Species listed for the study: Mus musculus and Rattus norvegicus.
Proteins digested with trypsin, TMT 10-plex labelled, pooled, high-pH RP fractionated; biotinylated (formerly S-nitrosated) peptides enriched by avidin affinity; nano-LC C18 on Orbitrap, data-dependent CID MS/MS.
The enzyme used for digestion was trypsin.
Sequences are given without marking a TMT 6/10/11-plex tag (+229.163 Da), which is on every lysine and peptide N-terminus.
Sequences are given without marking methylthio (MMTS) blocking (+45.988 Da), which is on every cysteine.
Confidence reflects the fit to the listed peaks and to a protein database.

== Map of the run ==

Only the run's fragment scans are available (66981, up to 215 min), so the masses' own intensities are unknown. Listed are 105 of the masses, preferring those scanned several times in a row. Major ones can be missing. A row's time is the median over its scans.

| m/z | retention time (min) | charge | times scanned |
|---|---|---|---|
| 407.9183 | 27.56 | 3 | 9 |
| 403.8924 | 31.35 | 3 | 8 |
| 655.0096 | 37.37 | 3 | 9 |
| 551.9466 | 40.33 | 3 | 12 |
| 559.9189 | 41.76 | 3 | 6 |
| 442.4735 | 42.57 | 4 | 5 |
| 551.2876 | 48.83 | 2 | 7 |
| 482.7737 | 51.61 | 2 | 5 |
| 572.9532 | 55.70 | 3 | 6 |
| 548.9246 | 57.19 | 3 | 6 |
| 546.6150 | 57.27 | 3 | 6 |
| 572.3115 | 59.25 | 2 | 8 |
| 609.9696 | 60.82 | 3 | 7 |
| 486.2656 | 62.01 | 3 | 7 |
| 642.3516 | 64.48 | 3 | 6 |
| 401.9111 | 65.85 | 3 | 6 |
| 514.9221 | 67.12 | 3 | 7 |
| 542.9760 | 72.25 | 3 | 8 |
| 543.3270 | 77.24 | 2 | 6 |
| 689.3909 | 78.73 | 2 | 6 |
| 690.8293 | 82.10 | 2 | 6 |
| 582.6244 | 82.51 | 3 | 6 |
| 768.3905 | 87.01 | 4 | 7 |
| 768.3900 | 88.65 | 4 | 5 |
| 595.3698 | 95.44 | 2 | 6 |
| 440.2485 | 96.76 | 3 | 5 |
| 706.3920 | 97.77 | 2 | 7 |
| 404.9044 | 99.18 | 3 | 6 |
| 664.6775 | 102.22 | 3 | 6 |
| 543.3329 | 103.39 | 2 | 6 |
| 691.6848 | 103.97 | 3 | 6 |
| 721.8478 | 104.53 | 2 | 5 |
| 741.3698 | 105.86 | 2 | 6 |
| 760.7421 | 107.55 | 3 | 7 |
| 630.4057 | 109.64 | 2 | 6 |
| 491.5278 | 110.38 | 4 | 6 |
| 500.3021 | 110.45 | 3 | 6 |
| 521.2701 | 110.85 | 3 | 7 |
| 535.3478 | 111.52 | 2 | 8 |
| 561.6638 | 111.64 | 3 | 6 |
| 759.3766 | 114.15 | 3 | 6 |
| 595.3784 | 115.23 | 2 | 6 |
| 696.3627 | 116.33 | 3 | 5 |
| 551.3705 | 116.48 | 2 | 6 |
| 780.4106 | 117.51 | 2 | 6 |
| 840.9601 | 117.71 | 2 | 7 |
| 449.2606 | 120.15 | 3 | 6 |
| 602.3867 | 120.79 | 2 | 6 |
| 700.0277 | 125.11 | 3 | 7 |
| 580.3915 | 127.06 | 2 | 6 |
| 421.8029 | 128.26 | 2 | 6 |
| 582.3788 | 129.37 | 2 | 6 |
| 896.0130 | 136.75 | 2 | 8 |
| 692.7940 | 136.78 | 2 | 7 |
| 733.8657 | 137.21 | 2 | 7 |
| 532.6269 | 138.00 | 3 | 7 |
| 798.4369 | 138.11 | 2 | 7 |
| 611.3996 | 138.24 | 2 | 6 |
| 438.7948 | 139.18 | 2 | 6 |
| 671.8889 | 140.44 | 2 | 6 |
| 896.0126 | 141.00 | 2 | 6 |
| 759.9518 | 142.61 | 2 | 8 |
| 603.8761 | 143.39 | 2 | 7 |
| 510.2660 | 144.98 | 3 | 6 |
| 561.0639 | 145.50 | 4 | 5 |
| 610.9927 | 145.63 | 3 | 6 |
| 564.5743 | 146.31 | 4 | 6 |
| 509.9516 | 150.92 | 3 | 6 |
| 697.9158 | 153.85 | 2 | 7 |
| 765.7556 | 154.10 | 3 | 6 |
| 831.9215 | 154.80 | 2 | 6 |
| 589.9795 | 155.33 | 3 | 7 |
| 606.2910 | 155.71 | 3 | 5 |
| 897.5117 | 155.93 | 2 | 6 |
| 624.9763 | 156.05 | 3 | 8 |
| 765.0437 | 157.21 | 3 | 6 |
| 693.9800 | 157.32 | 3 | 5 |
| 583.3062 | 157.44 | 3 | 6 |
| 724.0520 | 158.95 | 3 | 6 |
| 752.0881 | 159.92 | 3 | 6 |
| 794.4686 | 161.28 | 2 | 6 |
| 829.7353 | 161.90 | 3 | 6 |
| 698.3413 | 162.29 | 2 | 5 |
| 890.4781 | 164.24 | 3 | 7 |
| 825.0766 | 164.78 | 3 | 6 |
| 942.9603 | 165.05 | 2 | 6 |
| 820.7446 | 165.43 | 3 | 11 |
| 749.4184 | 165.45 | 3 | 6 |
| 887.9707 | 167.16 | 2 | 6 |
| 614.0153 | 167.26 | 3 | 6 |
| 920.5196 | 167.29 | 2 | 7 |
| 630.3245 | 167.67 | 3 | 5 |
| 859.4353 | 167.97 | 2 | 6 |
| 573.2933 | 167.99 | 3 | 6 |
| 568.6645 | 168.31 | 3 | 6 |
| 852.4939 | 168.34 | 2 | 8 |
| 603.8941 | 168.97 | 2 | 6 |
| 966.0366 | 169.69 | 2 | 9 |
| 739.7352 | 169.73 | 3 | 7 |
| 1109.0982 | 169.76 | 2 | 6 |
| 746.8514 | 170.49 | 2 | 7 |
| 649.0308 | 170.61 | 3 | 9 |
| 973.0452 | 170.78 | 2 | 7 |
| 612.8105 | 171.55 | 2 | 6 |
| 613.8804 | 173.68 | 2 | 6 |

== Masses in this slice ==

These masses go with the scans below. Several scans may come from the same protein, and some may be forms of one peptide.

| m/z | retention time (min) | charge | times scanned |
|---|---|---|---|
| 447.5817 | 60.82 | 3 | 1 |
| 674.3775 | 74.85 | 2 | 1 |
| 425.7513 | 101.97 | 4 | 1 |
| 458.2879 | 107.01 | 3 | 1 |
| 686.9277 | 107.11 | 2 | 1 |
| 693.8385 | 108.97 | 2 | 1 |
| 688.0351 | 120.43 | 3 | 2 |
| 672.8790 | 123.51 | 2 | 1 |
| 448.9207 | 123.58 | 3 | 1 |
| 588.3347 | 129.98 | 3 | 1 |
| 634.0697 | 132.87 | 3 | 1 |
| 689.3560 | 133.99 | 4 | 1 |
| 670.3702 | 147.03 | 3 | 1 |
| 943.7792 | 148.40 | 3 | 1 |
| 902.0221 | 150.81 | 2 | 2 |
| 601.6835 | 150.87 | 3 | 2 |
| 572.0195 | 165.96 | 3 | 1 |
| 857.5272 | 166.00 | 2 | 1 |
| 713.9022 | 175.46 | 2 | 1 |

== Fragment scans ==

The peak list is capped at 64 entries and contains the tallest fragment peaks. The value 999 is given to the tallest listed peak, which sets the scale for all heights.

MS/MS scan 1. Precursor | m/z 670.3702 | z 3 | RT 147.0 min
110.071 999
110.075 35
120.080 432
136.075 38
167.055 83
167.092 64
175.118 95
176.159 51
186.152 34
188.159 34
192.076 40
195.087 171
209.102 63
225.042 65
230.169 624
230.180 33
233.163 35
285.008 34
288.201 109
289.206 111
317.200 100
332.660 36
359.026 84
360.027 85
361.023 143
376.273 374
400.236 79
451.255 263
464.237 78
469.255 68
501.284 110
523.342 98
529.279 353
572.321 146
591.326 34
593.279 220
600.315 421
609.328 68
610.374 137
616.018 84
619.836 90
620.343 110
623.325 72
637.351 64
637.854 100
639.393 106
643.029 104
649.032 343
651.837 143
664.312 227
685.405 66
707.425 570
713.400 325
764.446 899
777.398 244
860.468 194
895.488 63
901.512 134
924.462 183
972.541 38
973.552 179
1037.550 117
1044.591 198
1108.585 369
ID: SM(ox)EAIFLAHGPSFK, 90%
Protein: Ectonucleotide pyrophosphatase/phosphodiesterase family member 3 (Enpp3, P97675, Rattus norvegicus)
Fragment ions:
110.071 999 <immonium H>
110.075 35 <unknown>
120.080 432 <immonium F>
136.075 38 <unknown>
167.055 83 <unknown>
167.092 64 <int. HG-CO>
175.118 95 <unknown>
176.159 51 <unknown>
186.152 34 <unknown>
188.159 34 <unknown>
192.076 40 <unknown>
195.087 171 <int. HG>
209.102 63 <int. AH>
225.042 65 <unknown>
230.169 624 <tag ion>
230.180 33 <unknown>
233.163 35 <unknown>
285.008 34 <unknown>
288.201 109 <unknown>
289.206 111 <a1>
317.200 100 <b1>
332.660 36 <unknown>
359.026 84 <unknown>
360.027 85 <unknown>
361.023 143 <unknown>
376.273 374 <y1>
400.236 79 <b2-CH4SO>
451.255 263 <y6++>
464.237 78 <b2>
469.255 68 <int. FLAH>
501.284 110 <unknown>
523.342 98 <y2>
529.279 353 <b3-CH4SO>
572.321 146 <unknown>
591.326 34 <unknown>
593.279 220 <b3>
600.315 421 <b4-CH4SO>
609.328 68 <unknown>
610.374 137 <y3>
616.018 84 <unknown>
619.836 90 <unknown>
620.343 110 <unknown>
623.325 72 <b9++>
637.351 64 <unknown>
637.854 100 <unknown>
639.393 106 <unknown>
643.029 104 <unknown>
649.032 343 <p-CH4SO+++>
651.837 143 <b10++>
664.312 227 <b4>
685.405 66 <unknown>
707.425 570 <y4>
713.400 325 <b5-CH4SO>
764.446 899 <y5>
777.398 244 <b5>
860.468 194 <b6-CH4SO>
895.488 63 <unknown>
901.512 134 <y6>
924.462 183 <b6>
972.541 38 <y7>
973.552 179 <b7-CH4SO>
1037.550 117 <b7>
1044.591 198 <b8-CH4SO>
1108.585 369 <b8>

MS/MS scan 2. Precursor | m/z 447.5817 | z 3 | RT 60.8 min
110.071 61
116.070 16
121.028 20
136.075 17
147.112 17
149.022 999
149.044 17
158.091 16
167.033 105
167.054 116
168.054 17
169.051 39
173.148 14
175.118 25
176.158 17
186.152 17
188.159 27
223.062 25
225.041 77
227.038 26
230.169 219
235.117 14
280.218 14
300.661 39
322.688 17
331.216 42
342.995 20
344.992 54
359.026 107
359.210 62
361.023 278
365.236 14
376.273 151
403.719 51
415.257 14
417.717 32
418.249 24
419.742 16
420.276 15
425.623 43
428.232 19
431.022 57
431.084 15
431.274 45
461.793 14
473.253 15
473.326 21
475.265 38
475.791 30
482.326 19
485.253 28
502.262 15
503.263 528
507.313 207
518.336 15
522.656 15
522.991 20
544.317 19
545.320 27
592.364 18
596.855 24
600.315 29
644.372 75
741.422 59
ID: ESGPPHMK, 99%
Protein: Double-stranded RNA-binding protein Staufen homolog 2 (Stau2, Q68SB1, Rattus norvegicus) (or a close relative)
Fragment ions:
110.071 61 <immonium H>
116.070 16 <unknown>
121.028 20 <unknown>
136.075 17 <unknown>
147.112 17 <unknown>
149.022 999 <unknown>
149.044 17 <unknown>
158.091 16 <unknown>
167.033 105 <unknown>
167.054 116 <unknown>
168.054 17 <unknown>
169.051 39 <unknown>
173.148 14 <unknown>
175.118 25 <unknown>
176.158 17 <unknown>
186.152 17 <unknown>
188.159 27 <unknown>
223.062 25 <unknown>
225.041 77 <unknown>
227.038 26 <unknown>
230.169 219 <tag ion>
235.117 14 <unknown>
280.218 14 <unknown>
300.661 39 <unknown>
322.688 17 <y3++>
331.216 42 <a1>
342.995 20 <unknown>
344.992 54 <unknown>
359.026 107 <unknown>
359.210 62 <b1>
361.023 278 <unknown>
365.236 14 <unknown>
376.273 151 <y1>
403.719 51 <unknown>
415.257 14 <unknown>
417.717 32 <b6++>
418.249 24 <a2>
419.742 16 <y5++>
420.276 15 <unknown>
425.623 43 <unknown>
428.232 19 <b2-H2O>
431.022 57 <unknown>
431.084 15 <unknown>
431.274 45 <unknown>
461.793 14 <unknown>
473.253 15 <unknown>
473.326 21 <unknown>
475.265 38 <a3>
475.791 30 <unknown>
482.326 19 <unknown>
485.253 28 <b3-H2O>
502.262 15 <unknown>
503.263 528 <b3>
507.313 207 <y2>
518.336 15 <unknown>
522.656 15 <unknown>
522.991 20 <unknown>
544.317 19 <unknown>
545.320 27 <unknown>
592.364 18 <unknown>
596.855 24 <unknown>
600.315 29 <b4>
644.372 75 <y3>
741.422 59 <y4>

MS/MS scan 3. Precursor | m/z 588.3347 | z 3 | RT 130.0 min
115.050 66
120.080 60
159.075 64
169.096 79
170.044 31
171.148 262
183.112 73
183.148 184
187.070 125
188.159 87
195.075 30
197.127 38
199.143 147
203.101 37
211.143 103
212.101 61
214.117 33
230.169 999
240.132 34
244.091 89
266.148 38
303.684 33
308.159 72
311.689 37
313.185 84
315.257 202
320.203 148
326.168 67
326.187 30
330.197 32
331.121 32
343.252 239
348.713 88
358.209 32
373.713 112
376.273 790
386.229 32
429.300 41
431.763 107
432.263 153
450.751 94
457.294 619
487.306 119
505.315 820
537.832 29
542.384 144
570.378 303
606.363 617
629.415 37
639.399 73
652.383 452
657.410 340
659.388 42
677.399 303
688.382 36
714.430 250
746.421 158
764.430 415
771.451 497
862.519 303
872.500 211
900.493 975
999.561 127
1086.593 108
ID: LNLSGGEVSATEK, 99%
Protein: Ectonucleotide pyrophosphatase/phosphodiesterase family member 3 (Enpp3, P97675, Rattus norvegicus)
Fragment ions:
115.050 66 <int. GG>
120.080 60 <unknown>
159.075 64 <int. SA>
169.096 79 <unknown>
170.044 31 <unknown>
171.148 262 <unknown>
183.112 73 <unknown>
183.148 184 <unknown>
187.070 125 <int. GE>
188.159 87 <unknown>
195.075 30 <unknown>
197.127 38 <unknown>
199.143 147 <unknown>
203.101 37 <unknown>
211.143 103 <unknown>
212.101 61 <unknown>
214.117 33 <unknown>
230.169 999 <tag ion>
240.132 34 <unknown>
244.091 89 <int. GGE>
266.148 38 <unknown>
303.684 33 <y3++>
308.159 72 <unknown>
311.689 37 <unknown>
313.185 84 <unknown>
315.257 202 <a1>
320.203 148 <unknown>
326.168 67 <unknown>
326.187 30 <unknown>
330.197 32 <y4-H2O++>
331.121 32 <int. SGGE>
343.252 239 <b1>
348.713 88 <unknown>
358.209 32 <unknown>
373.713 112 <y5-H2O++>
376.273 790 <y1>
386.229 32 <unknown>
429.300 41 <a2>
431.763 107 <unknown>
432.263 153 <unknown>
450.751 94 <unknown>
457.294 619 <b2>
487.306 119 <y2-H2O>
505.315 820 <y2>
537.832 29 <unknown>
542.384 144 <a3>
570.378 303 <b3>
606.363 617 <y3>
629.415 37 <a4>
639.399 73 <b4-H2O>
652.383 452 <unknown>
657.410 340 <b4>
659.388 42 <y4-H2O>
677.399 303 <y4>
688.382 36 <unknown>
714.430 250 <b5>
746.421 158 <y5-H2O>
764.430 415 <y5>
771.451 497 <b6>
862.519 303 <unknown>
872.500 211 <a7>
900.493 975 <b7>
999.561 127 <b8>
1086.593 108 <b9>

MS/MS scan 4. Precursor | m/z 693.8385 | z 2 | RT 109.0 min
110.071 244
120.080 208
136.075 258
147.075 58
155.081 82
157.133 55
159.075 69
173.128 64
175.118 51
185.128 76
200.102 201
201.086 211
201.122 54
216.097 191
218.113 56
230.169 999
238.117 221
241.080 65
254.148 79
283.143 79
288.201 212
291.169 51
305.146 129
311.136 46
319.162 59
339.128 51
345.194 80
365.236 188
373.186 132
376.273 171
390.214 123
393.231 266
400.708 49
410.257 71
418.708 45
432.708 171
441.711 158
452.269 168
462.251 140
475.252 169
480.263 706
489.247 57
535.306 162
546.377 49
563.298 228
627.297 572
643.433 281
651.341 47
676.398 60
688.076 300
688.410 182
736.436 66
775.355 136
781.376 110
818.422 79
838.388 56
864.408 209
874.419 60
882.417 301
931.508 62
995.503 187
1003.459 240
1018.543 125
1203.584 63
ID: YSM(ox)PGTLSSQA, 99%
Protein: PDZ and LIM domain protein 2 (Pdlim2, Q6AYD6, Rattus norvegicus)
Fragment ions:
110.071 244 <unknown>
120.080 208 <unknown>
136.075 258 <immonium Y>
147.075 58 <unknown>
155.081 82 <unknown>
157.133 55 <unknown>
159.075 69 <unknown>
173.128 64 <unknown>
175.118 51 <unknown>
185.128 76 <unknown>
200.102 201 <y2-H2O>
201.086 211 <y2-NH3>
201.122 54 <unknown>
216.097 191 <unknown>
218.113 56 <y2>
230.169 999 <tag ion>
238.117 221 <unknown>
241.080 65 <unknown>
254.148 79 <unknown>
283.143 79 <unknown>
288.201 212 <unknown>
291.169 51 <unknown>
305.146 129 <y3>
311.136 46 <unknown>
319.162 59 <unknown>
339.128 51 <unknown>
345.194 80 <unknown>
365.236 188 <a1>
373.186 132 <unknown>
376.273 171 <unknown>
390.214 123 <unknown>
393.231 266 <b1>
400.708 49 <unknown>
410.257 71 <unknown>
418.708 45 <unknown>
432.708 171 <unknown>
441.711 158 <unknown>
452.269 168 <a2>
462.251 140 <b2-H2O>
475.252 169 <unknown>
480.263 706 <b2>
489.247 57 <unknown>
535.306 162 <unknown>
546.377 49 <unknown>
563.298 228 <b3-CH4SO>
627.297 572 <b3>
643.433 281 <unknown>
651.341 47 <unknown>
676.398 60 <unknown>
688.076 300 <unknown>
688.410 182 <unknown>
736.436 66 <unknown>
775.355 136 <unknown>
781.376 110 <b5>
818.422 79 <b6-CH4SO>
838.388 56 <unknown>
864.408 209 <b6-H2O>
874.419 60 <unknown>
882.417 301 <b6>
931.508 62 <b7-CH4SO>
995.503 187 <b7>
1003.459 240 <unknown>
1018.543 125 <unknown>
1203.584 63 <unknown>

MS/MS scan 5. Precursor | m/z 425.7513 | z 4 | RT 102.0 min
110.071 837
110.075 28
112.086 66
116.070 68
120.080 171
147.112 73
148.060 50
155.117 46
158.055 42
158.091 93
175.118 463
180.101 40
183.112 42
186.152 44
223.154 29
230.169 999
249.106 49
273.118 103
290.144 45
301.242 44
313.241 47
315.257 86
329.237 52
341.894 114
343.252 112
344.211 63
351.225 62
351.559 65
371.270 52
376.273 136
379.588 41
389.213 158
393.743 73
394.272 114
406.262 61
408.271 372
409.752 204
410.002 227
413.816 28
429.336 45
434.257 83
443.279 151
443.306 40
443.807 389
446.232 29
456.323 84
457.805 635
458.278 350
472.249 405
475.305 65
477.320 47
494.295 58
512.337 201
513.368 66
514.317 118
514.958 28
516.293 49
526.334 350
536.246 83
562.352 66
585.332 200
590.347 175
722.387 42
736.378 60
ID: IDKVHLM(ox)VDR, 99%
Protein: Ectonucleotide pyrophosphatase/phosphodiesterase family member 3 (Enpp3, P97675, Rattus norvegicus)
Fragment ions:
110.071 837 <immonium H>
110.075 28 <unknown>
112.086 66 <immonium R-NH3>
116.070 68 <unknown>
120.080 171 <unknown>
147.112 73 <unknown>
148.060 50 <unknown>
155.117 46 <unknown>
158.055 42 <unknown>
158.091 93 <y1-NH3>
175.118 463 <y1>
180.101 40 <unknown>
183.112 42 <unknown>
186.152 44 <unknown>
223.154 29 <unknown>
230.169 999 <tag ion>
249.106 49 <unknown>
273.118 103 <y2-NH3>
290.144 45 <y2>
301.242 44 <unknown>
313.241 47 <unknown>
315.257 86 <a1>
329.237 52 <unknown>
341.894 114 <unknown>
343.252 112 <b1>
344.211 63 <unknown>
351.225 62 <b5+++>
351.559 65 <b5+++ isotope>
371.270 52 <unknown>
376.273 136 <unknown>
379.588 41 <unknown>
389.213 158 <y3>
393.743 73 <unknown>
394.272 114 <unknown>
406.262 61 <unknown>
408.271 372 <b3++>
409.752 204 <p-CH4SO++++>
410.002 227 <p-CH4SO++++ isotope>
413.816 28 <unknown>
429.336 45 <unknown>
434.257 83 <unknown>
443.279 151 <unknown>
443.306 40 <unknown>
443.807 389 <unknown>
446.232 29 <unknown>
456.323 84 <unknown>
457.805 635 <b4++>
458.278 350 <b2>
472.249 405 <y4-CH4SO>
475.305 65 <unknown>
477.320 47 <unknown>
494.295 58 <unknown>
512.337 201 <unknown>
513.368 66 <unknown>
514.317 118 <unknown>
514.958 28 <unknown>
516.293 49 <unknown>
526.334 350 <b5++>
536.246 83 <y4>
562.352 66 <unknown>
585.332 200 <y5-CH4SO>
590.347 175 <unknown>
722.387 42 <y6-CH4SO>
736.378 60 <unknown>

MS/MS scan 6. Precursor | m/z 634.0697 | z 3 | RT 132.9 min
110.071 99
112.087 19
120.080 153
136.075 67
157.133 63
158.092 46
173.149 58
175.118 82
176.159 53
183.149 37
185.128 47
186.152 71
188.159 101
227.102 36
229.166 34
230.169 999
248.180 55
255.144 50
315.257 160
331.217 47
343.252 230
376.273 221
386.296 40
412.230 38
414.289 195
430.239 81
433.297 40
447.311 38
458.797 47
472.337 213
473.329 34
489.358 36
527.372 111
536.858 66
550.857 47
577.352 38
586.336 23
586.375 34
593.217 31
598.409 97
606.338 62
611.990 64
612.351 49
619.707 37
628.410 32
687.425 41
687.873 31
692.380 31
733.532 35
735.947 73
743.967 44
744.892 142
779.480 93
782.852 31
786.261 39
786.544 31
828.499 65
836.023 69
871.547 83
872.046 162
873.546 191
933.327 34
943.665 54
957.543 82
ID: LALATEEPIKK, 99%
Protein: Ectonucleotide pyrophosphatase/phosphodiesterase family member 3 (Enpp3, P97675, Rattus norvegicus)
Fragment ions:
110.071 99 <unknown>
112.087 19 <unknown>
120.080 153 <unknown>
136.075 67 <unknown>
157.133 63 <unknown>
158.092 46 <unknown>
173.149 58 <unknown>
175.118 82 <unknown>
176.159 53 <unknown>
183.149 37 <unknown>
185.128 47 <unknown>
186.152 71 <unknown>
188.159 101 <unknown>
227.102 36 <unknown>
229.166 34 <unknown>
230.169 999 <tag ion>
248.180 55 <unknown>
255.144 50 <unknown>
315.257 160 <a1>
331.217 47 <unknown>
343.252 230 <b1>
376.273 221 <y1>
386.296 40 <a2>
412.230 38 <unknown>
414.289 195 <b2>
430.239 81 <unknown>
433.297 40 <unknown>
447.311 38 <unknown>
458.797 47 <unknown>
472.337 213 <y4++>
473.329 34 <unknown>
489.358 36 <unknown>
527.372 111 <b3>
536.858 66 <y5++>
550.857 47 <unknown>
577.352 38 <unknown>
586.336 23 <unknown>
586.375 34 <unknown>
593.217 31 <unknown>
598.409 97 <b4>
606.338 62 <unknown>
611.990 64 <unknown>
612.351 49 <unknown>
619.707 37 <unknown>
628.410 32 <unknown>
687.425 41 <y8++>
687.873 31 <unknown>
692.380 31 <unknown>
733.532 35 <y2>
735.947 73 <unknown>
743.967 44 <y9++>
744.892 142 <unknown>
779.480 93 <y10++>
782.852 31 <unknown>
786.261 39 <unknown>
786.544 31 <unknown>
828.499 65 <b6>
836.023 69 <unknown>
871.547 83 <unknown>
872.046 162 <unknown>
873.546 191 <unknown>
933.327 34 <unknown>
943.665 54 <y4>
957.543 82 <b7>

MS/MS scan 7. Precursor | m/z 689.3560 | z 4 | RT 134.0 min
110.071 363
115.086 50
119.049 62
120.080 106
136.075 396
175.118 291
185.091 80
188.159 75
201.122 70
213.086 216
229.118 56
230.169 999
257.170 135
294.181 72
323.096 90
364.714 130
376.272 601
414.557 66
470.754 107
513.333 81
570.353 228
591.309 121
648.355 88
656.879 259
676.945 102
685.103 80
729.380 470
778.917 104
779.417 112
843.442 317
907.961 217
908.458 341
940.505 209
ID: AERPSFYTIYVEEPDSAGHK, 90%
Protein: Ectonucleotide pyrophosphatase/phosphodiesterase family member 3 (Enpp3, P97675, Rattus norvegicus)
Fragment ions:
110.071 363 <immonium H>
115.086 50 <unknown>
119.049 62 <unknown>
120.080 106 <immonium F>
136.075 396 <immonium Y>
175.118 291 <unknown>
185.091 80 <int. PS>
188.159 75 <unknown>
201.122 70 <int. VE-CO>
213.086 216 <int. PD>
229.118 56 <int. VE>
230.169 999 <tag ion>
257.170 135 <y2++>
294.181 72 <unknown>
323.096 90 <unknown>
364.714 130 <y5++>
376.272 601 <y1>
414.557 66 <unknown>
470.754 107 <y7++>
513.333 81 <y2>
570.353 228 <y3>
591.309 121 <b8++>
648.355 88 <unknown>
656.879 259 <unknown>
676.945 102 <unknown>
685.103 80 <p-NH3++++>
729.380 470 <b10++>
778.917 104 <b11++>
779.417 112 <b11++ isotope>
843.442 317 <y6>
907.961 217 <b13++>
908.458 341 <b13++ isotope>
940.505 209 <y7>

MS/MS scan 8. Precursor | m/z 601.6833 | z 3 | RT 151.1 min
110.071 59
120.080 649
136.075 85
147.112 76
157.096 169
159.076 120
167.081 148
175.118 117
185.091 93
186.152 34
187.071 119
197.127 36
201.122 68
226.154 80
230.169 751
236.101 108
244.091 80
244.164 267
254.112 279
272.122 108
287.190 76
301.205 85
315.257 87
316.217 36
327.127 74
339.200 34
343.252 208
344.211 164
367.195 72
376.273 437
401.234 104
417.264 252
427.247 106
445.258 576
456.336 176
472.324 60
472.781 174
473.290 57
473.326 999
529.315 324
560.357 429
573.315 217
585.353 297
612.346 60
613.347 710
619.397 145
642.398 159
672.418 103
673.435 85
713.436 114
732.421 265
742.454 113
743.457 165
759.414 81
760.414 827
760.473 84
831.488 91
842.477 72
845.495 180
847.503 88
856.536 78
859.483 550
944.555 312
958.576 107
ID: GGTPAFVPSSLSPK, 99%
Protein: PDZ and LIM domain protein 2 (Pdlim2, Q6AYD6, Rattus norvegicus)
Fragment ions:
110.071 59 <unknown>
120.080 649 <immonium F>
136.075 85 <unknown>
147.112 76 <unknown>
157.096 169 <int. PS-CO>
159.076 120 <int. GT>
167.081 148 <int. PS-H2O>
175.118 117 <unknown>
185.091 93 <int. PS>
186.152 34 <unknown>
187.071 119 <unknown>
197.127 36 <int. VP>
201.122 68 <int. SL>
226.154 80 <unknown>
230.169 751 <tag ion>
236.101 108 <unknown>
244.091 80 <unknown>
244.164 267 <unknown>
254.112 279 <int. PSS-H2O>
272.122 108 <int. PSS>
287.190 76 <b1>
301.205 85 <unknown>
315.257 87 <unknown>
316.217 36 <a2>
327.127 74 <unknown>
339.200 34 <unknown>
343.252 208 <unknown>
344.211 164 <b2>
367.195 72 <unknown>
376.273 437 <y1>
401.234 104 <unknown>
417.264 252 <a3>
427.247 106 <b3-H2O>
445.258 576 <b3>
456.336 176 <unknown>
472.324 60 <unknown>
472.781 174 <y7++>
473.290 57 <unknown>
473.326 999 <y2>
529.315 324 <unknown>
560.357 429 <y3>
573.315 217 <unknown>
585.353 297 <a5>
612.346 60 <unknown>
613.347 710 <b5>
619.397 145 <unknown>
642.398 159 <unknown>
672.418 103 <unknown>
673.435 85 <y4>
713.436 114 <unknown>
732.421 265 <a6>
742.454 113 <y5-H2O>
743.457 165 <unknown>
759.414 81 <unknown>
760.414 827 <b6>
760.473 84 <y5>
831.488 91 <a7>
842.477 72 <unknown>
845.495 180 <unknown>
847.503 88 <y6>
856.536 78 <unknown>
859.483 550 <b7>
944.555 312 <y7>
958.576 107 <unknown>

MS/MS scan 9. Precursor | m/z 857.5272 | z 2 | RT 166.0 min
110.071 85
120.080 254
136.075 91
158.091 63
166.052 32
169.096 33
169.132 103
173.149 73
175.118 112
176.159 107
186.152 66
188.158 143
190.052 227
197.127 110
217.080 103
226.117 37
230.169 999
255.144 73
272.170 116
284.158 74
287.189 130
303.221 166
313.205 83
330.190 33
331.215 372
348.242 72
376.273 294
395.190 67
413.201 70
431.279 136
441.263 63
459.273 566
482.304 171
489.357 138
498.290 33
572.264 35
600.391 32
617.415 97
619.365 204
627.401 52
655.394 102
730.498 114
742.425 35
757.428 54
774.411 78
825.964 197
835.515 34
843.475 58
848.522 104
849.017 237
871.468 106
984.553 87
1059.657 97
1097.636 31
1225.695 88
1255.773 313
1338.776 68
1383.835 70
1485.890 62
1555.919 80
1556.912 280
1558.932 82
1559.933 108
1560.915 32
ID: TQPVSEILQLK, 99%
Protein: Ectonucleotide pyrophosphatase/phosphodiesterase family member 3 (Enpp3, P97675, Rattus norvegicus)
Fragment ions:
110.071 85 <unknown>
120.080 254 <unknown>
136.075 91 <unknown>
158.091 63 <unknown>
166.052 32 <unknown>
169.096 33 <unknown>
169.132 103 <int. PV-CO>
173.149 73 <unknown>
175.118 112 <unknown>
176.159 107 <unknown>
186.152 66 <unknown>
188.158 143 <unknown>
190.052 227 <unknown>
197.127 110 <int. PV>
217.080 103 <int. SE>
226.117 37 <int. QP>
230.169 999 <tag ion>
255.144 73 <unknown>
272.170 116 <unknown>
284.158 74 <int. PVS>
287.189 130 <unknown>
303.221 166 <a1>
313.205 83 <unknown>
330.190 33 <unknown>
331.215 372 <b1>
348.242 72 <unknown>
376.273 294 <y1>
395.190 67 <unknown>
413.201 70 <int. PVSE>
431.279 136 <a2>
441.263 63 <b2-H2O>
459.273 566 <b2>
482.304 171 <unknown>
489.357 138 <y2>
498.290 33 <unknown>
572.264 35 <unknown>
600.391 32 <y3-NH3>
617.415 97 <y3>
619.365 204 <unknown>
627.401 52 <a4>
655.394 102 <b4>
730.498 114 <y4>
742.425 35 <b5>
757.428 54 <unknown>
774.411 78 <unknown>
825.964 197 <unknown>
835.515 34 <unknown>
843.475 58 <a6>
848.522 104 <p-H2O++>
849.017 237 <p-NH3++>
871.468 106 <b6>
984.553 87 <b7>
1059.657 97 <y7>
1097.636 31 <b8>
1225.695 88 <b9>
1255.773 313 <y9>
1338.776 68 <b10>
1383.835 70 <y10>
1485.890 62 <unknown>
1555.919 80 <unknown>
1556.912 280 <unknown>
1558.932 82 <unknown>
1559.933 108 <unknown>
1560.915 32 <unknown>

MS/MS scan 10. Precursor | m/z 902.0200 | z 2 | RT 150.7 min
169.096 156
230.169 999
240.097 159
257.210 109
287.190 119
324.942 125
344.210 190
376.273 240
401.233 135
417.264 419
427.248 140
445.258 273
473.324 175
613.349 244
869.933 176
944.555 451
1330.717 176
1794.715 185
Same neutral mass as scan 8, at another charge and at about the same time. The peaks in common include scan 8's b1, b2, b3, b5, y1, y2 and y7.
ID: GGTPAFVPSSLSPK, 99%
Protein: PDZ and LIM domain protein 2 (Pdlim2, Q6AYD6, Rattus norvegicus)
Fragment ions:
169.096 156 <int. PA>
230.169 999 <tag ion>
240.097 159 <unknown>
257.210 109 <unknown>
287.190 119 <b1>
324.942 125 <unknown>
344.210 190 <b2>
376.273 240 <y1>
401.233 135 <unknown>
417.264 419 <a3>
427.248 140 <b3-H2O>
445.258 273 <b3>
473.324 175 <y2>
613.349 244 <b5>
869.933 176 <unknown>
944.555 451 <y7>
1330.717 176 <b12>
1794.715 185 <unknown>

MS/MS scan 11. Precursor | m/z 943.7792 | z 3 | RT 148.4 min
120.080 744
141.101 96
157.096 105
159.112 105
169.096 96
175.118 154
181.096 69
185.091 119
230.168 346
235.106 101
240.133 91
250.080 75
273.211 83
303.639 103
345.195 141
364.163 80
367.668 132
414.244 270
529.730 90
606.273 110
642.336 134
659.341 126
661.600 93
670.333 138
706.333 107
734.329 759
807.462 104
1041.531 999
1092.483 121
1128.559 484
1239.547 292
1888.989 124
ID: DM(ox)NQPSSSFFSVESPSPTSSAPAAR, 90%
Protein: Double-stranded RNA-binding protein Staufen homolog 2 (Stau2, Q68SB1, Rattus norvegicus)
Fragment ions:
120.080 744 <immonium F>
141.101 96 <int. AP-CO>
157.096 105 <int. PS-CO>
159.112 105 <unknown>
169.096 96 <int. AP>
175.118 154 <y1>
181.096 69 <unknown>
185.091 119 <int. PS>
230.168 346 <tag ion>
235.106 101 <int. SF>
240.133 91 <int. APA>
250.080 75 <unknown>
273.211 83 <unknown>
303.639 103 <unknown>
345.195 141 <b1>
364.163 80 <unknown>
367.668 132 <unknown>
414.244 270 <y4>
529.730 90 <unknown>
606.273 110 <b3>
642.336 134 <unknown>
659.341 126 <y7>
661.600 93 <unknown>
670.333 138 <b4-CH4SO>
706.333 107 <a4>
734.329 759 <b4>
807.462 104 <unknown>
1041.531 999 <y11>
1092.483 121 <b8>
1128.559 484 <y12>
1239.547 292 <b9>
1888.989 124 <unknown>

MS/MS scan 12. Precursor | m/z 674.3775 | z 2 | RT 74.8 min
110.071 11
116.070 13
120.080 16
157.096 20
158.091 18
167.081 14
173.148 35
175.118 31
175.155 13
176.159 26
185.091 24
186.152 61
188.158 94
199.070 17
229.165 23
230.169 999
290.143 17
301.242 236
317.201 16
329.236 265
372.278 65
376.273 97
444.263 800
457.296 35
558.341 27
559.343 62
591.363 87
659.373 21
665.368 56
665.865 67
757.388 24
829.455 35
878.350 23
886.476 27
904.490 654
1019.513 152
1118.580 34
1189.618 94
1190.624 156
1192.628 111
ID: VDPSESQK, 90%
Protein: Ectonucleotide pyrophosphatase/phosphodiesterase family member 3 (Enpp3, P97675, Rattus norvegicus)
Fragment ions:
110.071 11 <unknown>
116.070 13 <unknown>
120.080 16 <unknown>
157.096 20 <int. PS-CO>
158.091 18 <unknown>
167.081 14 <int. PS-H2O>
173.148 35 <unknown>
175.118 31 <unknown>
175.155 13 <unknown>
176.159 26 <unknown>
185.091 24 <int. PS>
186.152 61 <unknown>
188.158 94 <unknown>
199.070 17 <unknown>
229.165 23 <unknown>
230.169 999 <tag ion>
290.143 17 <unknown>
301.242 236 <a1>
317.201 16 <unknown>
329.236 265 <b1>
372.278 65 <unknown>
376.273 97 <y1>
444.263 800 <b2>
457.296 35 <unknown>
558.341 27 <unknown>
559.343 62 <unknown>
591.363 87 <y3>
659.373 21 <unknown>
665.368 56 <p-H2O++>
665.865 67 <p-NH3++>
757.388 24 <b5>
829.455 35 <unknown>
878.350 23 <unknown>
886.476 27 <y6-H2O>
904.490 654 <y6>
1019.513 152 <y7>
1118.580 34 <unknown>
1189.618 94 <unknown>
1190.624 156 <unknown>
1192.628 111 <unknown>

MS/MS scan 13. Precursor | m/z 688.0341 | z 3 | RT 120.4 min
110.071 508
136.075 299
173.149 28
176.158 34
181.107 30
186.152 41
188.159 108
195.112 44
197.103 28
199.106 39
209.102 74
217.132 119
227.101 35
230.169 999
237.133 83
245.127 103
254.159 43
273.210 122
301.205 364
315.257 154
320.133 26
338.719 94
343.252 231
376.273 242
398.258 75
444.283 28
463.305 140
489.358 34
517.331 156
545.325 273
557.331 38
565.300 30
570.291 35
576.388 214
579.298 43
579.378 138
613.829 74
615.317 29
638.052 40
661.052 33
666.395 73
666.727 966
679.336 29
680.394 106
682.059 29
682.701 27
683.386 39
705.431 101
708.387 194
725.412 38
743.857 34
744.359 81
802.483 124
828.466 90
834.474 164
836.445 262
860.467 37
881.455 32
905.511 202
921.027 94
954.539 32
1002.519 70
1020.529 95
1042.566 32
ID: APFYQPSHAEELSK, 99%
Protein: Ectonucleotide pyrophosphatase/phosphodiesterase family member 3 (Enpp3, P97675, Rattus norvegicus)
Fragment ions:
110.071 508 <immonium H>
136.075 299 <immonium Y>
173.149 28 <unknown>
176.158 34 <unknown>
181.107 30 <int. HA-CO>
186.152 41 <unknown>
188.159 108 <unknown>
195.112 44 <unknown>
197.103 28 <unknown>
199.106 39 <unknown>
209.102 74 <int. HA>
217.132 119 <int. PF-CO>
227.101 35 <unknown>
230.169 999 <tag ion>
237.133 83 <unknown>
245.127 103 <int. PF>
254.159 43 <unknown>
273.210 122 <a1>
301.205 364 <b1>
315.257 154 <unknown>
320.133 26 <unknown>
338.719 94 <unknown>
343.252 231 <unknown>
376.273 242 <y1>
398.258 75 <b2>
444.283 28 <unknown>
463.305 140 <y2>
489.358 34 <unknown>
517.331 156 <a3>
545.325 273 <b3>
557.331 38 <unknown>
565.300 30 <y8++>
570.291 35 <b8-H2O++>
576.388 214 <y3>
579.298 43 <b8++>
579.378 138 <unknown>
613.829 74 <y9++>
615.317 29 <unknown>
638.052 40 <unknown>
661.052 33 <unknown>
666.395 73 <unknown>
666.727 966 <unknown>
679.336 29 <b10++>
680.394 106 <a4>
682.059 29 <unknown>
682.701 27 <unknown>
683.386 39 <unknown>
705.431 101 <y4>
708.387 194 <b4>
725.412 38 <unknown>
743.857 34 <b11++>
744.359 81 <unknown>
802.483 124 <unknown>
828.466 90 <unknown>
834.474 164 <y5>
836.445 262 <b5>
860.467 37 <unknown>
881.455 32 <y13++>
905.511 202 <y6>
921.027 94 <unknown>
954.539 32 <unknown>
1002.519 70 <b7-H2O>
1020.529 95 <b7>
1042.566 32 <y7>

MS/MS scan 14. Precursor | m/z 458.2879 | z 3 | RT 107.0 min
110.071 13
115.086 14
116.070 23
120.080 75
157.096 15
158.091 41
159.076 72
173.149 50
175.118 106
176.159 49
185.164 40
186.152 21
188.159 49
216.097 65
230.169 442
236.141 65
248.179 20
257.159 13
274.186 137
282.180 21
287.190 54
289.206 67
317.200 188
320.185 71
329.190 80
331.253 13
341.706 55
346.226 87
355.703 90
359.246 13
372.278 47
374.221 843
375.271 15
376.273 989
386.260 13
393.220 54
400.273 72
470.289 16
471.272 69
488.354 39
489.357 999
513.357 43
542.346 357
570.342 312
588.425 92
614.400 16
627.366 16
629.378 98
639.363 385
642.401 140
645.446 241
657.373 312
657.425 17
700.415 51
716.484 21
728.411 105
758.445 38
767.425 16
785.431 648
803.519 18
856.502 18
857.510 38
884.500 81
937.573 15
ID: SGPVSAGVIK, 99%
Protein: Ectonucleotide pyrophosphatase/phosphodiesterase family member 3 (Enpp3, P97675, Rattus norvegicus)
Fragment ions:
110.071 13 <unknown>
115.086 14 <unknown>
116.070 23 <unknown>
120.080 75 <unknown>
157.096 15 <int. GV>
158.091 41 <unknown>
159.076 72 <int. SA>
173.149 50 <unknown>
175.118 106 <unknown>
176.159 49 <unknown>
185.164 40 <unknown>
186.152 21 <unknown>
188.159 49 <unknown>
216.097 65 <int. SAG>
230.169 442 <tag ion>
236.141 65 <unknown>
248.179 20 <unknown>
257.159 13 <unknown>
274.186 137 <unknown>
282.180 21 <unknown>
287.190 54 <unknown>
289.206 67 <a1>
317.200 188 <b1>
320.185 71 <unknown>
329.190 80 <unknown>
331.253 13 <unknown>
341.706 55 <unknown>
346.226 87 <a2>
355.703 90 <unknown>
359.246 13 <y1-NH3>
372.278 47 <unknown>
374.221 843 <b2>
375.271 15 <unknown>
376.273 989 <y1>
386.260 13 <unknown>
393.220 54 <unknown>
400.273 72 <unknown>
470.289 16 <unknown>
471.272 69 <b3>
488.354 39 <unknown>
489.357 999 <y2>
513.357 43 <unknown>
542.346 357 <a4>
570.342 312 <b4>
588.425 92 <y3>
614.400 16 <unknown>
627.366 16 <unknown>
629.378 98 <a5>
639.363 385 <b5-H2O>
642.401 140 <unknown>
645.446 241 <y4>
657.373 312 <b5>
657.425 17 <unknown>
700.415 51 <a6>
716.484 21 <y5>
728.411 105 <b6>
758.445 38 <unknown>
767.425 16 <b7-H2O>
785.431 648 <b7>
803.519 18 <y6>
856.502 18 <a8>
857.510 38 <unknown>
884.500 81 <b8>
937.573 15 <unknown>

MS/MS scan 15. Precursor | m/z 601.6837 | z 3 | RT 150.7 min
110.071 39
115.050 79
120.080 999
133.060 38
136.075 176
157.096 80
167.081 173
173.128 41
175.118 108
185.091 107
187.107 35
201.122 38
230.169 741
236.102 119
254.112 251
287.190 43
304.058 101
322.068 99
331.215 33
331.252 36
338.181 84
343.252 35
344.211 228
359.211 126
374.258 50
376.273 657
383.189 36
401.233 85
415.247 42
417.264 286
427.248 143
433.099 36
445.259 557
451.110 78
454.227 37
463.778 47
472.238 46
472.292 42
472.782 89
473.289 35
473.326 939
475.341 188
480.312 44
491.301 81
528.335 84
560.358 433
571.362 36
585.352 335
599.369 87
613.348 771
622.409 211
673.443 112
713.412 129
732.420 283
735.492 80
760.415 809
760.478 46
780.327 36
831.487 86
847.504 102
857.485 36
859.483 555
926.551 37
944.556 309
Same precursor as scan 8 and at about the same time. Recurring here: scan 8's y1, y2, y3, y4, y5, y6, y7 and y7++.
ID: GGTPAFVPSSLSPK, 99%
Protein: PDZ and LIM domain protein 2 (Pdlim2, Q6AYD6, Rattus norvegicus)
Fragment ions:
110.071 39 <unknown>
115.050 79 <unknown>
120.080 999 <immonium F>
133.060 38 <unknown>
136.075 176 <unknown>
157.096 80 <int. PS-CO>
167.081 173 <int. PS-H2O>
173.128 41 <int. SL-CO>
175.118 108 <unknown>
185.091 107 <int. PS>
187.107 35 <unknown>
201.122 38 <int. SL>
230.169 741 <tag ion>
236.102 119 <unknown>
254.112 251 <unknown>
287.190 43 <b1>
304.058 101 <unknown>
322.068 99 <unknown>
331.215 33 <unknown>
331.252 36 <unknown>
338.181 84 <unknown>
343.252 35 <unknown>
344.211 228 <b2>
359.211 126 <unknown>
374.258 50 <unknown>
376.273 657 <y1>
383.189 36 <unknown>
401.233 85 <unknown>
415.247 42 <y6-H2O++>
417.264 286 <a3>
427.248 143 <b3-H2O>
433.099 36 <unknown>
445.259 557 <b3>
451.110 78 <unknown>
454.227 37 <unknown>
463.778 47 <y7-H2O++>
472.238 46 <int. PSSLS>
472.292 42 <unknown>
472.782 89 <y7++>
473.289 35 <unknown>
473.326 939 <y2>
475.341 188 <unknown>
480.312 44 <unknown>
491.301 81 <unknown>
528.335 84 <unknown>
560.358 433 <y3>
571.362 36 <unknown>
585.352 335 <a5>
599.369 87 <unknown>
613.348 771 <b5>
622.409 211 <unknown>
673.443 112 <y4>
713.412 129 <unknown>
732.420 283 <a6>
735.492 80 <unknown>
760.415 809 <b6>
760.478 46 <y5>
780.327 36 <unknown>
831.487 86 <a7>
847.504 102 <y6>
857.485 36 <unknown>
859.483 555 <b7>
926.551 37 <y7-H2O>
944.556 309 <y7>

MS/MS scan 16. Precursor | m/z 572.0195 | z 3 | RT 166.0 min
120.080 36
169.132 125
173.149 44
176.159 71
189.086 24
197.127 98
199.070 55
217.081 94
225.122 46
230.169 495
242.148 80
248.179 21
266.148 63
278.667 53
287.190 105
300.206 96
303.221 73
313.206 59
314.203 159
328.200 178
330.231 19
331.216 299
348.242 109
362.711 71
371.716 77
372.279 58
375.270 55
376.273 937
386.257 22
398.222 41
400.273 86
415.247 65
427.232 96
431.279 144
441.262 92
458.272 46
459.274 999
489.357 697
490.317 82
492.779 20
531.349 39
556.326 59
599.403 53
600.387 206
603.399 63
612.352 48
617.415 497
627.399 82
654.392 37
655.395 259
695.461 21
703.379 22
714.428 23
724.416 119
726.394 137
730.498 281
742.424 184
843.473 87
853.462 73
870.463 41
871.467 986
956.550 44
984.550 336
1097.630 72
Same neutral mass as scan 9, in a different charge state and at about the same time. Recurring here: that scan's b5, b6, b7, b8, y1, y2, y3 and y4.
ID: TQPVSEILQLK, 99%
Protein: Ectonucleotide pyrophosphatase/phosphodiesterase family member 3 (Enpp3, P97675, Rattus norvegicus)
Fragment ions:
120.080 36 <unknown>
169.132 125 <int. PV-CO>
173.149 44 <unknown>
176.159 71 <unknown>
189.086 24 <int. SE-CO>
197.127 98 <int. PV>
199.070 55 <int. SE-H2O>
217.081 94 <int. SE>
225.122 46 <unknown>
230.169 495 <tag ion>
242.148 80 <int. LQ>
248.179 21 <unknown>
266.148 63 <unknown>
278.667 53 <unknown>
287.190 105 <unknown>
300.206 96 <unknown>
303.221 73 <a1>
313.206 59 <unknown>
314.203 159 <unknown>
328.200 178 <unknown>
330.231 19 <unknown>
331.216 299 <b1>
348.242 109 <unknown>
362.711 71 <unknown>
371.716 77 <unknown>
372.279 58 <unknown>
375.270 55 <unknown>
376.273 937 <y1>
386.257 22 <unknown>
398.222 41 <unknown>
400.273 86 <unknown>
415.247 65 <unknown>
427.232 96 <unknown>
431.279 144 <a2>
441.262 92 <b2-H2O>
458.272 46 <unknown>
459.274 999 <b2>
489.357 697 <y2>
490.317 82 <unknown>
492.779 20 <unknown>
531.349 39 <unknown>
556.326 59 <b3>
599.403 53 <y3-H2O>
600.387 206 <y3-NH3>
603.399 63 <unknown>
612.352 48 <unknown>
617.415 497 <y3>
627.399 82 <a4>
654.392 37 <unknown>
655.395 259 <b4>
695.461 21 <unknown>
703.379 22 <unknown>
714.428 23 <a5>
724.416 119 <b5-H2O>
726.394 137 <unknown>
730.498 281 <y4>
742.424 184 <b5>
843.473 87 <a6>
853.462 73 <b6-H2O>
870.463 41 <unknown>
871.467 986 <b6>
956.550 44 <a7>
984.550 336 <b7>
1097.630 72 <b8>

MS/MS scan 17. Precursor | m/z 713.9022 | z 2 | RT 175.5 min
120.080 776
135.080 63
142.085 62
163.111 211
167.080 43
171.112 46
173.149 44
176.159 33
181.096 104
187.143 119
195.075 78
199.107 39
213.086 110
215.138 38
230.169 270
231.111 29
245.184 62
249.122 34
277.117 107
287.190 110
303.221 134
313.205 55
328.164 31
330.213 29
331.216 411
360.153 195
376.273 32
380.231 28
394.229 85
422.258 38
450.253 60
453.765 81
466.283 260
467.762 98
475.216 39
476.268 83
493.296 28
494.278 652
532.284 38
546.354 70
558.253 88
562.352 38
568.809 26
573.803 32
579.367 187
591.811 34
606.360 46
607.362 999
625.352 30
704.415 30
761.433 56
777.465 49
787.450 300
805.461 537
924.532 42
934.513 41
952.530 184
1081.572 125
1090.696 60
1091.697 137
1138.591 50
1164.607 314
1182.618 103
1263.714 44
ID: TYLPTFETII, 99%
Protein: Ectonucleotide pyrophosphatase/phosphodiesterase family member 3 (Enpp3, P97675, Rattus norvegicus)
Fragment ions:
120.080 776 <immonium F>
135.080 63 <unknown>
142.085 62 <unknown>
163.111 211 <unknown>
167.080 43 <unknown>
171.112 46 <int. PT-CO>
173.149 44 <unknown>
176.159 33 <unknown>
181.096 104 <int. PT-H2O>
187.143 119 <int. TI-CO>
195.075 78 <unknown>
199.107 39 <int. PT>
213.086 110 <unknown>
215.138 38 <int. TI>
230.169 270 <tag ion>
231.111 29 <int. TF-H2O>
245.184 62 <y2>
249.122 34 <int. TF>
277.117 107 <int. FE>
287.190 110 <unknown>
303.221 134 <a1>
313.205 55 <unknown>
328.164 31 <unknown>
330.213 29 <unknown>
331.216 411 <b1>
360.153 195 <unknown>
376.273 32 <unknown>
380.231 28 <unknown>
394.229 85 <unknown>
422.258 38 <unknown>
450.253 60 <unknown>
453.765 81 <unknown>
466.283 260 <a2>
467.762 98 <unknown>
475.216 39 <int. PTFE>
476.268 83 <b2-H2O>
493.296 28 <unknown>
494.278 652 <b2>
532.284 38 <unknown>
546.354 70 <unknown>
558.253 88 <unknown>
562.352 38 <unknown>
568.809 26 <unknown>
573.803 32 <unknown>
579.367 187 <a3>
591.811 34 <unknown>
606.360 46 <unknown>
607.362 999 <b3>
625.352 30 <unknown>
704.415 30 <b4>
761.433 56 <unknown>
777.465 49 <a5>
787.450 300 <b5-H2O>
805.461 537 <b5>
924.532 42 <a6>
934.513 41 <b6-H2O>
952.530 184 <b6>
1081.572 125 <b7>
1090.696 60 <unknown>
1091.697 137 <unknown>
1138.591 50 <unknown>
1164.607 314 <b8-H2O>
1182.618 103 <b8>
1263.714 44 <unknown>

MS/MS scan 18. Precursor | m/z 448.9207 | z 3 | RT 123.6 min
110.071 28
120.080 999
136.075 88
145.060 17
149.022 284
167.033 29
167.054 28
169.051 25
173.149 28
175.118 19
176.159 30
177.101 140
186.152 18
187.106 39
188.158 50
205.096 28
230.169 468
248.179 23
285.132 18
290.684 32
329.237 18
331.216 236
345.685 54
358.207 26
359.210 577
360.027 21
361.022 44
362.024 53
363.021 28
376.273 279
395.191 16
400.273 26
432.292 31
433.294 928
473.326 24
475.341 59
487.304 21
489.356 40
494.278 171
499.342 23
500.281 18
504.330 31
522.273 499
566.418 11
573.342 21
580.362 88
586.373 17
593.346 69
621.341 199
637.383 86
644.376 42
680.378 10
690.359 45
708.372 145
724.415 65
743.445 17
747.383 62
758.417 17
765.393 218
ID: EYVSGFGK, 99%
Protein: Ectonucleotide pyrophosphatase/phosphodiesterase family member 3 (Enpp3, P97675, Rattus norvegicus)
Fragment ions:
110.071 28 <unknown>
120.080 999 <immonium F>
136.075 88 <immonium Y>
145.060 17 <int. SG>
149.022 284 <unknown>
167.033 29 <unknown>
167.054 28 <unknown>
169.051 25 <unknown>
173.149 28 <unknown>
175.118 19 <unknown>
176.159 30 <unknown>
177.101 140 <int. GF-CO>
186.152 18 <unknown>
187.106 39 <int. VS>
188.158 50 <unknown>
205.096 28 <int. GF>
230.169 468 <tag ion>
248.179 23 <unknown>
285.132 18 <unknown>
290.684 32 <y3++>
329.237 18 <unknown>
331.216 236 <a1>
345.685 54 <unknown>
358.207 26 <unknown>
359.210 577 <b1>
360.027 21 <unknown>
361.022 44 <unknown>
362.024 53 <unknown>
363.021 28 <unknown>
376.273 279 <y1>
395.191 16 <unknown>
400.273 26 <unknown>
432.292 31 <unknown>
433.294 928 <y2>
473.326 24 <unknown>
475.341 59 <unknown>
487.304 21 <unknown>
489.356 40 <unknown>
494.278 171 <a2>
499.342 23 <unknown>
500.281 18 <unknown>
504.330 31 <unknown>
522.273 499 <b2>
566.418 11 <unknown>
573.342 21 <unknown>
580.362 88 <y3>
586.373 17 <unknown>
593.346 69 <a3>
621.341 199 <b3>
637.383 86 <y4>
644.376 42 <unknown>
680.378 10 <a4>
690.359 45 <b4-H2O>
708.372 145 <b4>
724.415 65 <y5>
743.445 17 <unknown>
747.383 62 <b5-H2O>
758.417 17 <unknown>
765.393 218 <b5>

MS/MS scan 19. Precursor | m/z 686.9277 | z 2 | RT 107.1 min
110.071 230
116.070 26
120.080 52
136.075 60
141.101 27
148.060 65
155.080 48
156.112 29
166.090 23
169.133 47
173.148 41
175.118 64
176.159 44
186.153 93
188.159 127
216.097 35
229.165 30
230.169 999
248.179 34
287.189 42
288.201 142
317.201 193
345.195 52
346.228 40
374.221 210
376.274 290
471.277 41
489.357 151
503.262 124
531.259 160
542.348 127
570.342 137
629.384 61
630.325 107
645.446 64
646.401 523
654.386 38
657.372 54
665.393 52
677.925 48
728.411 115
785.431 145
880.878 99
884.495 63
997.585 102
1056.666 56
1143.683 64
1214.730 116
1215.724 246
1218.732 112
The same neutral mass as scan 14, at another charge and at about the same time. Shared peaks include scan 14's b4, b5, b6, b7, b8, y1, y2 and y4.
ID: SGPVSAGVIK, 99%
Protein: Ectonucleotide pyrophosphatase/phosphodiesterase family member 3 (Enpp3, P97675, Rattus norvegicus)
Fragment ions:
110.071 230 <unknown>
116.070 26 <unknown>
120.080 52 <unknown>
136.075 60 <unknown>
141.101 27 <unknown>
148.060 65 <unknown>
155.080 48 <unknown>
156.112 29 <unknown>
166.090 23 <unknown>
169.133 47 <unknown>
173.148 41 <unknown>
175.118 64 <unknown>
176.159 44 <unknown>
186.153 93 <unknown>
188.159 127 <unknown>
216.097 35 <int. SAG>
229.165 30 <unknown>
230.169 999 <tag ion>
248.179 34 <unknown>
287.189 42 <unknown>
288.201 142 <unknown>
317.201 193 <b1>
345.195 52 <unknown>
346.228 40 <a2>
374.221 210 <b2>
376.274 290 <y1>
471.277 41 <b3>
489.357 151 <y2>
503.262 124 <unknown>
531.259 160 <unknown>
542.348 127 <a4>
570.342 137 <b4>
629.384 61 <unknown>
630.325 107 <unknown>
645.446 64 <y4>
646.401 523 <unknown>
654.386 38 <unknown>
657.372 54 <b5>
665.393 52 <unknown>
677.925 48 <p-H2O++>
728.411 115 <b6>
785.431 145 <b7>
880.878 99 <unknown>
884.495 63 <b8>
997.585 102 <b9>
1056.666 56 <unknown>
1143.683 64 <unknown>
1214.730 116 <unknown>
1215.724 246 <unknown>
1218.732 112 <unknown>

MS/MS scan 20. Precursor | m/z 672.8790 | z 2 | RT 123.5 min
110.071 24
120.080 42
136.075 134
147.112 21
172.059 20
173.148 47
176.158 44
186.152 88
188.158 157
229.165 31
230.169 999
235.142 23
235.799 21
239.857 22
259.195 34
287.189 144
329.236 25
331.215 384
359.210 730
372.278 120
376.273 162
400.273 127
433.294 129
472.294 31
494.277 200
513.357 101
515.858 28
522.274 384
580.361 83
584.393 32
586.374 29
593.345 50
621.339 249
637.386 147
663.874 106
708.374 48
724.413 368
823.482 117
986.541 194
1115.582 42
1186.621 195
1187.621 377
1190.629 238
The same neutral mass as scan 18, at another charge and at about the same time. The peaks in common include scan 18's b2, b3, b4, y1, y2, y3, y4 and y5.
ID: EYVSGFGK, 99%
Protein: Ectonucleotide pyrophosphatase/phosphodiesterase family member 3 (Enpp3, P97675, Rattus norvegicus)
Fragment ions:
110.071 24 <unknown>
120.080 42 <immonium F>
136.075 134 <immonium Y>
147.112 21 <unknown>
172.059 20 <unknown>
173.148 47 <unknown>
176.158 44 <unknown>
186.152 88 <unknown>
188.158 157 <unknown>
229.165 31 <unknown>
230.169 999 <tag ion>
235.142 23 <unknown>
235.799 21 <unknown>
239.857 22 <unknown>
259.195 34 <unknown>
287.189 144 <unknown>
329.236 25 <unknown>
331.215 384 <a1>
359.210 730 <b1>
372.278 120 <unknown>
376.273 162 <y1>
400.273 127 <unknown>
433.294 129 <y2>
472.294 31 <unknown>
494.277 200 <a2>
513.357 101 <unknown>
515.858 28 <unknown>
522.274 384 <b2>
580.361 83 <y3>
584.393 32 <unknown>
586.374 29 <unknown>
593.345 50 <a3>
621.339 249 <b3>
637.386 147 <y4>
663.874 106 <p-H2O++>
708.374 48 <b4>
724.413 368 <y5>
823.482 117 <y6>
986.541 194 <y7>
1115.582 42 <unknown>
1186.621 195 <unknown>
1187.621 377 <unknown>
1190.629 238 <unknown>

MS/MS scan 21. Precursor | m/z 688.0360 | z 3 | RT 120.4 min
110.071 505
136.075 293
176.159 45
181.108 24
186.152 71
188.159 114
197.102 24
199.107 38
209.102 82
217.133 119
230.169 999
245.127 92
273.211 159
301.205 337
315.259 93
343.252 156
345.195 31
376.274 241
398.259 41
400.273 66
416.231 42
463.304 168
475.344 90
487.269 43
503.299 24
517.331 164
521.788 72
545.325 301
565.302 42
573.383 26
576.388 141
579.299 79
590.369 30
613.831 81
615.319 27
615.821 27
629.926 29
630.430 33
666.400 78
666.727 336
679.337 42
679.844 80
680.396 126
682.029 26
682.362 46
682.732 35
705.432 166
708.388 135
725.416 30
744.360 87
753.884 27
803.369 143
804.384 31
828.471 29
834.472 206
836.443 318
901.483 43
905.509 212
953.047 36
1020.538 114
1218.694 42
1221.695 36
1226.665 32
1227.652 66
The same precursor as scan 13 and at about the same time. Recurring here: that scan's y1, y2, y3, y4, y5, y6, y8++ and y9++.
ID: APFYQPSHAEELSK, 99%
Protein: Ectonucleotide pyrophosphatase/phosphodiesterase family member 3 (Enpp3, P97675, Rattus norvegicus)
Fragment ions:
110.071 505 <immonium H>
136.075 293 <immonium Y>
176.159 45 <unknown>
181.108 24 <int. HA-CO>
186.152 71 <unknown>
188.159 114 <unknown>
197.102 24 <unknown>
199.107 38 <unknown>
209.102 82 <int. HA>
217.133 119 <int. PF-CO>
230.169 999 <tag ion>
245.127 92 <int. PF>
273.211 159 <a1>
301.205 337 <b1>
315.259 93 <unknown>
343.252 156 <unknown>
345.195 31 <unknown>
376.274 241 <y1>
398.259 41 <b2>
400.273 66 <unknown>
416.231 42 <unknown>
463.304 168 <y2>
475.344 90 <unknown>
487.269 43 <unknown>
503.299 24 <unknown>
517.331 164 <a3>
521.788 72 <y7++>
545.325 301 <b3>
565.302 42 <y8++>
573.383 26 <unknown>
576.388 141 <y3>
579.299 79 <b8++>
590.369 30 <unknown>
613.831 81 <y9++>
615.319 27 <unknown>
615.821 27 <unknown>
629.926 29 <unknown>
630.430 33 <unknown>
666.400 78 <unknown>
666.727 336 <unknown>
679.337 42 <b10++>
679.844 80 <unknown>
680.396 126 <a4>
682.029 26 <p-H2O+++>
682.362 46 <p-NH3+++>
682.732 35 <unknown>
705.432 166 <y4>
708.388 135 <b4>
725.416 30 <unknown>
744.360 87 <unknown>
753.884 27 <unknown>
803.369 143 <unknown>
804.384 31 <unknown>
828.471 29 <unknown>
834.472 206 <y5>
836.443 318 <b5>
901.483 43 <unknown>
905.509 212 <y6>
953.047 36 <unknown>
1020.538 114 <b7>
1218.694 42 <unknown>
1221.695 36 <unknown>
1226.665 32 <unknown>
1227.652 66 <unknown>

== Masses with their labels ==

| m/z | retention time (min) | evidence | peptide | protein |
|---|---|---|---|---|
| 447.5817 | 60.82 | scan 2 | ESGPPHMK | Stau2 (or a close relative) |
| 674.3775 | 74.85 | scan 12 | VDPSESQK | Enpp3 |
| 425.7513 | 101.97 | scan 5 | IDKVHLM(ox)VDR | Enpp3 |
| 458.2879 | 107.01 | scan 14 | SGPVSAGVIK | Enpp3 |
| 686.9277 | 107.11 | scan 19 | SGPVSAGVIK | Enpp3 |
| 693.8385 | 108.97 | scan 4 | YSM(ox)PGTLSSQA | Pdlim2 |
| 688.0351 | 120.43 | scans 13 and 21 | APFYQPSHAEELSK | Enpp3 |
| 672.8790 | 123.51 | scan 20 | EYVSGFGK | Enpp3 |
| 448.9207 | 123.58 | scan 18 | EYVSGFGK | Enpp3 |
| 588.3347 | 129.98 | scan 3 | LNLSGGEVSATEK | Enpp3 |
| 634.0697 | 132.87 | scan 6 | LALATEEPIKK | Enpp3 |
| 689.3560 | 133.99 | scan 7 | AERPSFYTIYVEEPDSAGHK | Enpp3 |
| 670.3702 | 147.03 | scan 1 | SM(ox)EAIFLAHGPSFK | Enpp3 |
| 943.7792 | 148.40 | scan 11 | DM(ox)NQPSSSFFSVESPSPTSSAPAAR | Stau2 |
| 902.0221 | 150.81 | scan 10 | GGTPAFVPSSLSPK | Pdlim2 |
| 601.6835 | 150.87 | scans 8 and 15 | GGTPAFVPSSLSPK | Pdlim2 |
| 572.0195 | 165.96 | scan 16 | TQPVSEILQLK | Enpp3 |
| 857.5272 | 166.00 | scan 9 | TQPVSEILQLK | Enpp3 |
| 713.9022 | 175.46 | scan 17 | TYLPTFETII | Enpp3 |

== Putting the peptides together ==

- Scans 1, 3, 5, 6, 7, 9, 12, 13, 14, 16, 17, 18, 19, 20 and 21: 11 peptides of Ectonucleotide pyrophosphatase/phosphodiesterase family member 3 (Enpp3, P97675, Rattus norvegicus). These scans cover residues 5-15, 312-341, 456-465, 491-504, 545-558, 593-605, 629-636, 671-678 and 855-875 of its 875 residues.
- Scans 2 and 11: 2 peptides of Double-stranded RNA-binding protein Staufen homolog 2 (Stau2, Q68SB1, Rattus norvegicus). These scans cover residues 230-237 and 443-467 of its 571 residues. 1 of the peptides could also come from a close relative.
- Scans 4, 8, 10 and 15: 2 peptides of PDZ and LIM domain protein 2 (Pdlim2, Q6AYD6, Rattus norvegicus). These scans cover residues 252-265 and 339-349 of its 349 residues.